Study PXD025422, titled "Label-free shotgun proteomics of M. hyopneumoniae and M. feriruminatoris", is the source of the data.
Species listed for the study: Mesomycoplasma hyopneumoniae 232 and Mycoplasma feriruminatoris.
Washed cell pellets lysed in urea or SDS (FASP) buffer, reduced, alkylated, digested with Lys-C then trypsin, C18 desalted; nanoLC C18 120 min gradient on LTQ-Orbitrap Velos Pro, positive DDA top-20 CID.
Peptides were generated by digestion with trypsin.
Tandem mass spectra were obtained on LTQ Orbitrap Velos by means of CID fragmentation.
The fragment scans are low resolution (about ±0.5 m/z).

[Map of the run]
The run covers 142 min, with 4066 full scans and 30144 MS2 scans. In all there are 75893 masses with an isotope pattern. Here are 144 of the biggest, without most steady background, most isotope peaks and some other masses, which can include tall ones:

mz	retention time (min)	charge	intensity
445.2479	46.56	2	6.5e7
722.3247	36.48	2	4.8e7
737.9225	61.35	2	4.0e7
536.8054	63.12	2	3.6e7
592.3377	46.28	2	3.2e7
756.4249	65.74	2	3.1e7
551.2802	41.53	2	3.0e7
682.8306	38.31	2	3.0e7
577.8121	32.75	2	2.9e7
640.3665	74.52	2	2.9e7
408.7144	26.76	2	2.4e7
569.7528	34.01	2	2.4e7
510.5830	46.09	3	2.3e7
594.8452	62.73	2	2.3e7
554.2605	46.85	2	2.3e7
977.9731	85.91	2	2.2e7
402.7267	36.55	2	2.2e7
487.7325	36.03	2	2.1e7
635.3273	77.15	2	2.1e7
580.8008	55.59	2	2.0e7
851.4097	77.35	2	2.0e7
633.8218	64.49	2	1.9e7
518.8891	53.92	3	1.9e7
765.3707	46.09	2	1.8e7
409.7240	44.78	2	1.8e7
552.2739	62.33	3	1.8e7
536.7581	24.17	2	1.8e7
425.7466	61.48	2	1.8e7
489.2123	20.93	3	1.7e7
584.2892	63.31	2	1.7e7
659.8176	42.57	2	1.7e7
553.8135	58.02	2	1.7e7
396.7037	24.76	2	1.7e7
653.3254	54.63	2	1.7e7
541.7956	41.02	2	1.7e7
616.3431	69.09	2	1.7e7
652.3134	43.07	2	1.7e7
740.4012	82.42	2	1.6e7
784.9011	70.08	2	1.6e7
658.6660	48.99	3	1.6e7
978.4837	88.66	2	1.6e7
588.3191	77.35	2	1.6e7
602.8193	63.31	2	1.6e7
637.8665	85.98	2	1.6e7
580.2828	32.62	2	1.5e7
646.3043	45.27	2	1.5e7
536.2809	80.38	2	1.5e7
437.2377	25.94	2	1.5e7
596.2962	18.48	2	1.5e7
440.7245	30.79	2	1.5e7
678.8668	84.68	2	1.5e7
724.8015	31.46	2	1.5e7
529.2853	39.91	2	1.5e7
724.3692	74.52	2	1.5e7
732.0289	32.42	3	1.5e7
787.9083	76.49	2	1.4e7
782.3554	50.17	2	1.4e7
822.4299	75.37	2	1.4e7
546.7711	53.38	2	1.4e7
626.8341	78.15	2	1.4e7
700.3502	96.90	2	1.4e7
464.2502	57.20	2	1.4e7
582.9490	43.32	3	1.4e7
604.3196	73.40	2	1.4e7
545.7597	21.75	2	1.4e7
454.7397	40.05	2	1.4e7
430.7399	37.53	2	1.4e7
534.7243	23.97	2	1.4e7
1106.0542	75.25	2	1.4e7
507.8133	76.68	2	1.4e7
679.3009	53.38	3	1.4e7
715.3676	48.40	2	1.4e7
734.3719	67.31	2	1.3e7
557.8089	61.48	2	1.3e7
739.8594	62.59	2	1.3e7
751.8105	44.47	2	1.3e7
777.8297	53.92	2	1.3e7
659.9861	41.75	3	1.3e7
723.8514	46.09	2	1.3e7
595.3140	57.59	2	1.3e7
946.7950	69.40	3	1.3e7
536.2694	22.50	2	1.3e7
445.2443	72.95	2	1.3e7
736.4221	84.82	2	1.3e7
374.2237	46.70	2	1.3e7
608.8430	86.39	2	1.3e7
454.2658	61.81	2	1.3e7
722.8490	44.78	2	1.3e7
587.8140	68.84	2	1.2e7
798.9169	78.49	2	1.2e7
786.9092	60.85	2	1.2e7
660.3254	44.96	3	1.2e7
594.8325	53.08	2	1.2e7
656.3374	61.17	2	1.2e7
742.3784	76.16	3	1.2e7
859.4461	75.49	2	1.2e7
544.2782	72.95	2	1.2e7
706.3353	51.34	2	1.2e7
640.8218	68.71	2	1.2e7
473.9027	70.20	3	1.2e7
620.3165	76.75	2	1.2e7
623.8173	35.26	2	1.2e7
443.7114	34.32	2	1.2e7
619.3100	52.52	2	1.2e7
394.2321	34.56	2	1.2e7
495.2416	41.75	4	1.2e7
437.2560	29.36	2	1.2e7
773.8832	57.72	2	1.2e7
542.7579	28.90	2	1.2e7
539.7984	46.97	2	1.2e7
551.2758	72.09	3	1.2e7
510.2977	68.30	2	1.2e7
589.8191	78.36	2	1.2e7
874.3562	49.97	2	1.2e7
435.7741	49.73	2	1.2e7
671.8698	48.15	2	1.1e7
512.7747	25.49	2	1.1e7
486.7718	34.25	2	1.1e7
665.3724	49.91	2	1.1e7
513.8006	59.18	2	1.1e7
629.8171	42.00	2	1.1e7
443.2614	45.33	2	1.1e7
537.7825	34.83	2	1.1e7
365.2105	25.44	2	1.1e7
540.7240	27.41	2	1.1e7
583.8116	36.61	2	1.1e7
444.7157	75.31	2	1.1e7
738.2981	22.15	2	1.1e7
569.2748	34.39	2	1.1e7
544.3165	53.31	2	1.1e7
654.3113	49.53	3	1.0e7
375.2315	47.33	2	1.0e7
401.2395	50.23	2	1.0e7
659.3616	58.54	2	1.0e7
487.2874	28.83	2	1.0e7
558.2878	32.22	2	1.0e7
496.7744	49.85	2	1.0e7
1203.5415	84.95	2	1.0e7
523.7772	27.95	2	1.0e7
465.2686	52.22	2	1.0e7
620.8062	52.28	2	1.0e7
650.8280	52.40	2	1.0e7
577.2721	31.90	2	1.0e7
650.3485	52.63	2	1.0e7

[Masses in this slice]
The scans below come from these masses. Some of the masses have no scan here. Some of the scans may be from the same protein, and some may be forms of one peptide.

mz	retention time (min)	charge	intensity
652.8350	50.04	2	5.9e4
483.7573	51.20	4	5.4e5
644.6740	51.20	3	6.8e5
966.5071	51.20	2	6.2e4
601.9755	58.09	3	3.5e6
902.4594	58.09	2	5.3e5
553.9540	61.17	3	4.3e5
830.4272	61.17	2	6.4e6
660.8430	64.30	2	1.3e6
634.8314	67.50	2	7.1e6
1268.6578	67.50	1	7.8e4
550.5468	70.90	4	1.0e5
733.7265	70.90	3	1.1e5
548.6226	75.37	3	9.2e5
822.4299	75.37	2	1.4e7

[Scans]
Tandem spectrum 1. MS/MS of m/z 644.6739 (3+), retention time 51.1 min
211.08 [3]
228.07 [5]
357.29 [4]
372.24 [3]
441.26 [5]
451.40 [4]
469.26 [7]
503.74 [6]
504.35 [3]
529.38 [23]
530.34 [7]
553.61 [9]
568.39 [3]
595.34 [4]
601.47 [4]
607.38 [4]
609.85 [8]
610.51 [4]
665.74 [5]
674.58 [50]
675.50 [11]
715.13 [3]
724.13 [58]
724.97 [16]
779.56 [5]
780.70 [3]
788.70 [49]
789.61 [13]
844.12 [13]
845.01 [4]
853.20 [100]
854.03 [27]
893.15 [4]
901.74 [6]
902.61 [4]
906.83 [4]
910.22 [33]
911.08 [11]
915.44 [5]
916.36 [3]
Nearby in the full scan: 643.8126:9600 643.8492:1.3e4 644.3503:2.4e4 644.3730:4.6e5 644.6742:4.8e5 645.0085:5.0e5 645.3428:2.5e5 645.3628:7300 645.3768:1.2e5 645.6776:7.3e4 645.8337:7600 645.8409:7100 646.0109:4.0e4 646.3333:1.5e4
Peptide: LNEEVEIVGYREEPKK (secure)
Assignments: 372.24 is y3; 503.74 is y8^2; 553.61 is y9^2; 609.85 is y10^2; 674.58 is y11^2; 724.13 is y12^2; 788.70 is y13^2; 853.20 is y14^2; 910.22 is y15^2; 228.07 is b2; 357.29 is b3; 844.12 is y14-H2O^2; 211.08 is b2-NH3; 469.26 is b4-NH3

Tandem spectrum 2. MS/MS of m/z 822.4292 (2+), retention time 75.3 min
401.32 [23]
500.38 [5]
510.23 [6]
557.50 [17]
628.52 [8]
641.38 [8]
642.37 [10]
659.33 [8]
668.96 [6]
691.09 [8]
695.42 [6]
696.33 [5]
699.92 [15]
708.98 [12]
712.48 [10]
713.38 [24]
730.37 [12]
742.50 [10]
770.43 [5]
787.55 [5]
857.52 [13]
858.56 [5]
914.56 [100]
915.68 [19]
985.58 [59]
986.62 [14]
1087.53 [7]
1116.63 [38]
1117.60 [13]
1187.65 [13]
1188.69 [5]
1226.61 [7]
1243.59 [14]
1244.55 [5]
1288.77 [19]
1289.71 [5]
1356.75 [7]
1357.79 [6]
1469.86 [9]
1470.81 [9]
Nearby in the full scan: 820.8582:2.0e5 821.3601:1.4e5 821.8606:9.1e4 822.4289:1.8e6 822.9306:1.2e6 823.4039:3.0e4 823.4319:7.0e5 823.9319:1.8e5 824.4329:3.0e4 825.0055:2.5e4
Peptide: NLQTAMAGDNAGVLLR (secure)
Assignments: 401.32 is y3; 557.50 is y5; 628.52 is y6; 742.50 is y7; 857.52 is y8; 914.56 is y9; 985.58 is y10; 1116.63 is y11; 1187.65 is y12; 1288.77 is y13; 708.98 is y14^2; 659.33 is b6; 730.37 is b7; 787.55 is b8; 1087.53 is b11; 1243.59 is b13; 1356.75 is b14; 1469.86 is b15; 699.92 is y14-H2O^2; 510.23 is b5-H2O; 641.38 is b6-H2O; 642.37 is b6-NH3; 712.48 is b7-H2O; 713.38 is b7-NH3; 770.43 is b8-NH3; 1226.61 is b13-NH3; 858.56 is y8 13C; 915.68 is y9 13C; 986.62 is y10 13C; 1117.60 is y11 13C; 1188.69 is y12 13C; 1244.55 is b13 13C; 1289.71 is y13 13C; 1357.79 is b14 13C; 1470.81 is b15 13C

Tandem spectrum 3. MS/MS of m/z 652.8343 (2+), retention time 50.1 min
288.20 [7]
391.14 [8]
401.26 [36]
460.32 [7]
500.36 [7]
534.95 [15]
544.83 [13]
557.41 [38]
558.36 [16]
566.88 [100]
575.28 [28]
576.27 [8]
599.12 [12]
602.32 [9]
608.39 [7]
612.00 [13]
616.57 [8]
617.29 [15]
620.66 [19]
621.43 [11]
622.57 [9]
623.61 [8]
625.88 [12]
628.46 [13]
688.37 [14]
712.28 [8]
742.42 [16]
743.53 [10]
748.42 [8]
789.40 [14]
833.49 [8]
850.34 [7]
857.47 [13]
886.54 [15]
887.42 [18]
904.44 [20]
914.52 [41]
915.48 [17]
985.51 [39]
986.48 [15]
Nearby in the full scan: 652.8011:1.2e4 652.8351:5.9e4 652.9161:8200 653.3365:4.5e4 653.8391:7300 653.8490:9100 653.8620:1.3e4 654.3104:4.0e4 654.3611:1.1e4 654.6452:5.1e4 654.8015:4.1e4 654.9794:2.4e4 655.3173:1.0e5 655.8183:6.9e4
Compared with scan 2, this peptide measures about 339.19 Da lighter. Recurring here: scan 2's y3, y5, y6, y7, y8, y9 and y10. Moved by the same mass: scan 2's b7 to 391.14 (b4 here), b11 to 748.42 (b8 here), b13 to 904.44 (b10 here).
Peptide: TAM[Oxidation]AGDNAGVLLR (secure)
Assignments: 288.20 is y2; 401.26 is y3; 500.36 is y4; 557.41 is y5; 628.46 is y6; 742.42 is y7; 857.47 is y8; 914.52 is y9; 985.51 is y10; 566.88 is y11^2; 602.32 is y12^2; 391.14 is b4; 748.42 is b8; 904.44 is b10; 887.42 is b10-NH3; 558.36 is y5 13C; 743.53 is y7 13C; 915.48 is y9 13C; 986.48 is y10 13C

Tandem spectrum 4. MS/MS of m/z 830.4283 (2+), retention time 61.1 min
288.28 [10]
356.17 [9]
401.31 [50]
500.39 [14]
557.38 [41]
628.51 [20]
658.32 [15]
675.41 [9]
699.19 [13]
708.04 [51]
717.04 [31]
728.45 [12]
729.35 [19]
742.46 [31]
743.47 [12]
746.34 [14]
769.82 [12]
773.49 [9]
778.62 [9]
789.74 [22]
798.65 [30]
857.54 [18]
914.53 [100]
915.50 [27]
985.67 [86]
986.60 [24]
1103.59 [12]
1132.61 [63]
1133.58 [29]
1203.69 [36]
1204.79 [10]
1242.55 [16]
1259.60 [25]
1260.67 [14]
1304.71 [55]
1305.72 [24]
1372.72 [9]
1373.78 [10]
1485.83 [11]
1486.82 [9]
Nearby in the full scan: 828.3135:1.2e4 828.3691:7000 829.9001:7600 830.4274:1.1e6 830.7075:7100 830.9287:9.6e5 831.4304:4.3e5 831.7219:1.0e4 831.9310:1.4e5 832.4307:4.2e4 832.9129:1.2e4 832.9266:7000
Against scan 2, this peptide measures about 16.00 Da heavier. Recurring here: that scan's y3, y5, y6, y7, y8, y9 and y10. Shifted by that mass: that scan's b6 to 675.41, b7 to 746.34, b11 to 1103.59, b13 to 1259.60, b14 to 1372.72.
Peptide: NLQTAM[Oxidation]AGDNAGVLLR (secure)
Assignments: 288.28 is y2; 401.31 is y3; 500.39 is y4; 557.38 is y5; 628.51 is y6; 742.46 is y7; 857.54 is y8; 914.53 is y9; 985.67 is y10; 1132.61 is y11; 1203.69 is y12; 1304.71 is y13; 717.04 is y14^2; 773.49 is y15^2; 356.17 is b3; 675.41 is b6; 746.34 is b7; 1103.59 is b11; 1259.60 is b13; 1372.72 is b14; 1485.83 is b15; 708.04 is y14-H2O^2; 658.32 is b6-NH3; 728.45 is b7-H2O; 729.35 is b7-NH3; 1242.55 is b13-NH3; 743.47 is y7 13C; 915.50 is y9 13C; 986.60 is y10 13C; 1133.58 is y11 13C; 1204.79 is y12 13C; 1260.67 is b13 13C; 1305.72 is y13 13C; 1486.82 is b15 13C

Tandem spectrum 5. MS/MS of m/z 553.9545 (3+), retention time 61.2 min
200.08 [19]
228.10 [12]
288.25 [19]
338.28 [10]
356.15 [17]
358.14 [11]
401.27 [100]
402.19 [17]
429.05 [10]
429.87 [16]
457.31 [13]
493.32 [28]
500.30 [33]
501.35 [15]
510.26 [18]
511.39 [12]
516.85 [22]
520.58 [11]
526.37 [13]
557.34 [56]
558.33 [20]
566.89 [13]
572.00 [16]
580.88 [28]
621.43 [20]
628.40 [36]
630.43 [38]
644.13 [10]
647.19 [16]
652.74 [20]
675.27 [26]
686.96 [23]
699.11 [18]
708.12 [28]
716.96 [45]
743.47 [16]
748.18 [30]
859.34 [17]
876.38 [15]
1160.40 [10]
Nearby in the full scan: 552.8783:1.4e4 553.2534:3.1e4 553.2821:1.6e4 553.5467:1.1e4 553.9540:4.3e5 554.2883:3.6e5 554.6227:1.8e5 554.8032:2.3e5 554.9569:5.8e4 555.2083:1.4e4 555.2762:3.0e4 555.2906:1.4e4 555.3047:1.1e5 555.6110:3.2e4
Same neutral mass as scan 4, in a different charge state and at about the same time. Shared peaks include that scan's b3, b6, y2, y3, y4, y5, y6 and y14^2.
Peptide: NLQTAM[Oxidation]AGDNAGVLLR (secure)
Assignments: 288.25 is y2; 401.27 is y3; 500.30 is y4; 557.34 is y5; 628.40 is y6; 493.32 is y10^2; 566.89 is y11^2; 652.74 is y13^2; 716.96 is y14^2; 228.10 is b2; 356.15 is b3; 457.31 is b4; 675.27 is b6; 516.85 is b10^2; 1160.40 is b12; 580.88 is b12^2; 630.43 is b13^2; 686.96 is b14^2; 743.47 is b15^2; 510.26 is b5-H2O; 621.43 is b13-H2O^2; 200.08 is a2; 338.28 is b6^2 or b3-H2O; 501.35 is y4 13C; 558.33 is y5 13C

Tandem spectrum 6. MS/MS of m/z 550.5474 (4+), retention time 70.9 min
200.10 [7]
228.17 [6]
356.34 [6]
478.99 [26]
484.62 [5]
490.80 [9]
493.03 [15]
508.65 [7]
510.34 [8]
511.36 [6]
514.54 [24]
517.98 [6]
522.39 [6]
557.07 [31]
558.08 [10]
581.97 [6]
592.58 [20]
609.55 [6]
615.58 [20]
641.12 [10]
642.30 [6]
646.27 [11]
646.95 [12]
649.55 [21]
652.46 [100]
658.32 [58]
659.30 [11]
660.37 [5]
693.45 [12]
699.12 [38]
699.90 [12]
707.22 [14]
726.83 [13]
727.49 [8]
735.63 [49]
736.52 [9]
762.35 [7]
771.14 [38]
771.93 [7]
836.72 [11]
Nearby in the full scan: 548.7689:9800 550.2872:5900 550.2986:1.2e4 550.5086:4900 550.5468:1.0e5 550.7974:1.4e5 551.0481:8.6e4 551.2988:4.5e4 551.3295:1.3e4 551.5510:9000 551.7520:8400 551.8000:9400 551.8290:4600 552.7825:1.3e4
Relative to scan 5, the neutral mass is about 539.32 Da heavier. The peaks in common include scan 5's b2 and b3. Moved by the same mass, divided by the ion's charge: scan 5's y11^2 to 836.72 (y16^2 here).
Peptide: NLQTAMAGDNAGVLLRGVDRK (secure)
Assignments: 478.99 is y8^2; 557.07 is y10^2; 592.58 is y11^2; 649.55 is y12^2; 707.22 is y13^2; 490.80 is y14^3; 771.14 is y15^2; 514.54 is y15^3; 836.72 is y16^2; 581.97 is y17^3; 615.58 is y18^3; 658.32 is y19^3; 228.17 is b2; 356.34 is b3; 510.34 is b5-H2O; 200.10 is a2; 735.63 is y14^2 or b15^2

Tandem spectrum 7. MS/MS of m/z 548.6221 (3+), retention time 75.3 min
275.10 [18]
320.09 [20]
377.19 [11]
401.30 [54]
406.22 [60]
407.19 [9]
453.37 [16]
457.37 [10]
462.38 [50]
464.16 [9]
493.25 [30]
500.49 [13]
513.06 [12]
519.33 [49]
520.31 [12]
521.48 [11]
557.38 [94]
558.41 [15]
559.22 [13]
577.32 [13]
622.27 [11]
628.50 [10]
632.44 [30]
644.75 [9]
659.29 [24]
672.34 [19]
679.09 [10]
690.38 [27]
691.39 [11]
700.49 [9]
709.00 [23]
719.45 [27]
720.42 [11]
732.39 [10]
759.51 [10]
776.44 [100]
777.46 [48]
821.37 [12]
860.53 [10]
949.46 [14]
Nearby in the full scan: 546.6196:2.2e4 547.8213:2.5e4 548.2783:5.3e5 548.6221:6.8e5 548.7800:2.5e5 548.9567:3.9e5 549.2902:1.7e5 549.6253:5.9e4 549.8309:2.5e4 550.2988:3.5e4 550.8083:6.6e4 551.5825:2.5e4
The same neutral mass as scan 2, in a different charge state and at about the same time. Shared peaks include that scan's b6, y3, y5, y6 and y14^2.
Peptide: NLQTAMAGDNAGVLLR (secure)
Assignments: 401.30 is y3; 500.49 is y4; 557.38 is y5; 628.50 is y6; 493.25 is y10^2; 644.75 is y13^2; 709.00 is y14^2; 457.37 is b4; 659.29 is b6; 622.27 is b13^2; 679.09 is b14^2; 558.41 is y5 13C

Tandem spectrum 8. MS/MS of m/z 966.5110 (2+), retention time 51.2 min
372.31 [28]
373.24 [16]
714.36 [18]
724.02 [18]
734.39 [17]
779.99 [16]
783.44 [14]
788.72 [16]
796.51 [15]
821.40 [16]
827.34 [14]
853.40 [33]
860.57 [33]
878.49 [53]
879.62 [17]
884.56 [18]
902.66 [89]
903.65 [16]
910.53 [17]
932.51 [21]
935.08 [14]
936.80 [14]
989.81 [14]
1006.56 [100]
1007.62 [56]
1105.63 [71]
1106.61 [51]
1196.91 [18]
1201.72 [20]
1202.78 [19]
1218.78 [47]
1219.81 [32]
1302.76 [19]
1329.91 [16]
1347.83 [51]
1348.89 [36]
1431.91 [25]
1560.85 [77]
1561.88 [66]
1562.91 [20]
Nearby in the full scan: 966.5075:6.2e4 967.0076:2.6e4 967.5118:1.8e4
The same neutral mass as scan 1, in a different charge state and at about the same time. The peaks in common include scan 1's y3, y12^2, y13^2 and y14^2.
Peptide: LNEEVEIVGYREEPKK (secure)
Assignments: 372.31 is y3; 1006.56 is y8; 1105.63 is y9; 1218.78 is y10; 1347.83 is y11; 724.02 is y12^2; 788.72 is y13^2; 853.40 is y14^2; 714.36 is b6; 1302.76 is b11; 1431.91 is b12; 1560.85 is b13; 932.51 is y7-NH3; 1201.72 is y10-NH3; 1007.62 is y8 13C; 1106.61 is y9 13C; 1219.81 is y10 13C; 1348.89 is y11 13C; 1561.88 is b13 13C

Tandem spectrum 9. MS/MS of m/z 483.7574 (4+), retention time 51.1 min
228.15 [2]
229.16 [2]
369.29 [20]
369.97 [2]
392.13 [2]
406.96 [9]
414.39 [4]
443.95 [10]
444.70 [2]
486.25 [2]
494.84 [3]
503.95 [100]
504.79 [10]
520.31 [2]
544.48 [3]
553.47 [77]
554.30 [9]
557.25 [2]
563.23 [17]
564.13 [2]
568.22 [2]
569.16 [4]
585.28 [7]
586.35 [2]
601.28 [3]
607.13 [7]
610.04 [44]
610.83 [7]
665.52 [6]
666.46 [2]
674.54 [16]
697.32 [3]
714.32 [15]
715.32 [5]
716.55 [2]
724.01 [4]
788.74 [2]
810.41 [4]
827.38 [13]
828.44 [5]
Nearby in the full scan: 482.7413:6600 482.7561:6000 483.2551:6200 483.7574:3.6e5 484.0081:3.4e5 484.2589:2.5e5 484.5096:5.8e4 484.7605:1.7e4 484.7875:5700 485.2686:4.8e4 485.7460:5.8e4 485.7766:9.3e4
The same neutral mass as scan 1, in a different charge state and at about the same time. The peaks in common include that scan's b2, y8^2, y9^2, y10^2, y11^2, y12^2 and y13^2.
Peptide: LNEEVEIVGYREEPKK (secure)
Assignments: 503.95 is y8^2; 553.47 is y9^2; 369.29 is y9^3; 610.04 is y10^2; 406.96 is y10^3; 674.54 is y11^2; 724.01 is y12^2; 788.74 is y13^2; 228.15 is b2; 486.25 is b4; 585.28 is b5; 714.32 is b6; 827.38 is b7; 563.23 is y14-H2O^3; 568.22 is b5-NH3; 697.32 is b6-NH3; 810.41 is b7-NH3; 586.35 is b5 13C; 715.32 is b6 13C; 828.44 is b7 13C

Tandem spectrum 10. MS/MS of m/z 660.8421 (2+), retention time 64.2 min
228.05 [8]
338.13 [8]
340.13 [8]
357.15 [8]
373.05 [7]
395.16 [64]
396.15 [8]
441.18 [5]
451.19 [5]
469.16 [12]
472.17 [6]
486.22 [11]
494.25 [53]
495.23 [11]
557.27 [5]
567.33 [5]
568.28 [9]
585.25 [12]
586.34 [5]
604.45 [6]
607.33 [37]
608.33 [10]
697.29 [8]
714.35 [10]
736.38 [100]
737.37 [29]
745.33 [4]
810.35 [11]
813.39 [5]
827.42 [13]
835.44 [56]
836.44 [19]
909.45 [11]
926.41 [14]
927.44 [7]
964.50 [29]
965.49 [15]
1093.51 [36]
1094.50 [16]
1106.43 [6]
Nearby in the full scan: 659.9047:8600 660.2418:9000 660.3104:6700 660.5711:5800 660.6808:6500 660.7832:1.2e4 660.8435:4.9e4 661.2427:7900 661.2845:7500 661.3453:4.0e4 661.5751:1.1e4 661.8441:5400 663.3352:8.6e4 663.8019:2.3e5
Against scan 1, the neutral mass is about 611.33 Da lighter. The peaks in common include scan 1's b2 and b3. Shifted by that mass, divided by the ion's charge: scan 1's y15^2 to 604.45 (y10^2 here).
Peptide: LNEEVEIVGYR (secure)
Assignments: 338.13 is y2; 395.16 is y3; 494.25 is y4; 607.33 is y5; 736.38 is y6; 835.44 is y7; 964.50 is y8; 1093.51 is y9; 604.45 is y10^2; 228.05 is b2; 357.15 is b3; 486.22 is b4; 585.25 is b5; 714.35 is b6; 827.42 is b7; 926.41 is b8; 340.13 is b3-NH3; 469.16 is b4-NH3; 567.33 is b5-H2O; 568.28 is b5-NH3; 697.29 is b6-NH3; 810.35 is b7-NH3; 909.45 is b8-NH3; 557.27 is a5; 396.15 is y3 13C; 495.23 is y4 13C; 586.34 is b5 13C; 608.33 is y5 13C; 737.37 is y6 13C; 836.44 is y7 13C; 927.44 is b8 13C; 1094.50 is y9 13C

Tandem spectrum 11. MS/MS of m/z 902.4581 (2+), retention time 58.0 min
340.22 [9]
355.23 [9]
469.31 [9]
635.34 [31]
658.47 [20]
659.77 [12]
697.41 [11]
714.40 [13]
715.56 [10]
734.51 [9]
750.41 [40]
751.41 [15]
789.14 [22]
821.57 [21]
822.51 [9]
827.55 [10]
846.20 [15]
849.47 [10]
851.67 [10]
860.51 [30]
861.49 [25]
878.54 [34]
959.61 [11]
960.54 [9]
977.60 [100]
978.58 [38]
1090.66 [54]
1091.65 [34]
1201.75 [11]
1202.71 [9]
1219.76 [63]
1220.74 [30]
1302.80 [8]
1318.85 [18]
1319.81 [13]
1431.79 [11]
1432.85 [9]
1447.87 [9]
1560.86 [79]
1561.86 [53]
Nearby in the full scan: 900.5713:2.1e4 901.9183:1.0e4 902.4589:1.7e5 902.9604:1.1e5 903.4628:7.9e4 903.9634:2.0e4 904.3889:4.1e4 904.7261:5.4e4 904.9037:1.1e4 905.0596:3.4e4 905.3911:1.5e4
Relative to scan 8, this peptide measures about 128.11 Da lighter. The peaks in common include scan 8's b6, b11, b12 and b13. Moved by the same mass, divided by the ion's charge: that scan's y8 to 878.54 (y7 here), y9 to 977.60 (y8 here), y10 to 1090.66 (y9 here), y11 to 1219.76 (y10 here), y14^2 to 789.14 (y13^2 here).
Peptide: LNEEVEIVGYREEPK (secure)
Assignments: 658.47 is y5; 821.57 is y6; 878.54 is y7; 977.60 is y8; 1090.66 is y9; 1219.76 is y10; 1318.85 is y11; 1447.87 is y12; 789.14 is y13^2; 846.20 is y14^2; 714.40 is b6; 827.55 is b7; 1302.80 is b11; 1431.79 is b12; 1560.86 is b13; 355.23 is y3-H2O; 959.61 is y8-H2O; 1201.75 is y10-H2O; 340.22 is b3-NH3; 469.31 is b4-NH3; 697.41 is b6-NH3; 822.51 is y6 13C; 978.58 is y8 13C; 1091.65 is y9 13C; 1220.74 is y10 13C; 1319.81 is y11 13C; 1432.85 is b12 13C; 1561.86 is b13 13C

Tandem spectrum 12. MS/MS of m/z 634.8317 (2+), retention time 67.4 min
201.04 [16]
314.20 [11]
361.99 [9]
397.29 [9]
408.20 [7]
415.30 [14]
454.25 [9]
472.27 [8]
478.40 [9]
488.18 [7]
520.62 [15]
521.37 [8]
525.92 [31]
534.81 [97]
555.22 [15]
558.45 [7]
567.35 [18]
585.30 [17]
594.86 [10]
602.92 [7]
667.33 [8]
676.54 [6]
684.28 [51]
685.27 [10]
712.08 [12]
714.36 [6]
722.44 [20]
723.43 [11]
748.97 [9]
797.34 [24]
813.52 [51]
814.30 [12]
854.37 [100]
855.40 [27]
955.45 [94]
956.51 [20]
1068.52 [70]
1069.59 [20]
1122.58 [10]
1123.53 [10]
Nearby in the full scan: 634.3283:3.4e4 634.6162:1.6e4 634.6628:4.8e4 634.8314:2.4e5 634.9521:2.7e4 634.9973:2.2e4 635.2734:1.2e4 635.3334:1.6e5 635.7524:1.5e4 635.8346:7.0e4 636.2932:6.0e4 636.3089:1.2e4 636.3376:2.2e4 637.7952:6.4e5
Peptide: TVITGIEM[Oxidation]FNK (secure)
Assignments: 408.20 is y3; 555.22 is y4; 684.28 is y5; 797.34 is y6; 854.37 is y7; 955.45 is y8; 478.40 is y8^2; 1068.52 is y9; 534.81 is y9^2; 201.04 is b2; 314.20 is b3; 415.30 is b4; 472.27 is b5; 585.30 is b6; 714.36 is b7; 1122.58 is b10; 667.33 is y5-NH3; 525.92 is y9-H2O^2; 397.29 is b4-H2O; 454.25 is b5-H2O; 567.35 is b6-H2O; 685.27 is y5 13C; 855.40 is y7 13C; 956.51 is y8 13C; 1069.59 is y9 13C

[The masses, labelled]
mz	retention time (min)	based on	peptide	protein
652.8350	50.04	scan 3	TAM[Oxidation]AGDNAGVLLR	tuf
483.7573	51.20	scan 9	LNEEVEIVGYREEPKK	tuf
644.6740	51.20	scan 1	LNEEVEIVGYREEPKK	tuf
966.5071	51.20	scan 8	LNEEVEIVGYREEPKK	tuf
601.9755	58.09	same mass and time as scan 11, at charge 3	LNEEVEIVGYREEPK	tuf
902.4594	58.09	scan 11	LNEEVEIVGYREEPK	tuf
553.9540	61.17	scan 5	NLQTAM[Oxidation]AGDNAGVLLR	tuf
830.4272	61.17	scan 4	NLQTAM[Oxidation]AGDNAGVLLR	tuf
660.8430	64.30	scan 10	LNEEVEIVGYR	tuf
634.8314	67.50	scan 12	TVITGIEM[Oxidation]FNK	tuf
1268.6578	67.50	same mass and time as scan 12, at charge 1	TVITGIEM[Oxidation]FNK	tuf
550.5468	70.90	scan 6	NLQTAMAGDNAGVLLRGVDRK	tuf
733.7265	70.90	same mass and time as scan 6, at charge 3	NLQTAMAGDNAGVLLRGVDRK	tuf
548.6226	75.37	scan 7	NLQTAMAGDNAGVLLR	tuf
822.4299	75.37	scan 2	NLQTAMAGDNAGVLLR	tuf

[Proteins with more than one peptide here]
- Scans 1, 2, 3, 4, 5, 6, 7, 8, 9, 10, 11 and 12: 7 peptides of Elongation factor Tu (tuf, Q600B6, Mesomycoplasma hyopneumoniae). These scans cover residues 246-293 of its 402 residues.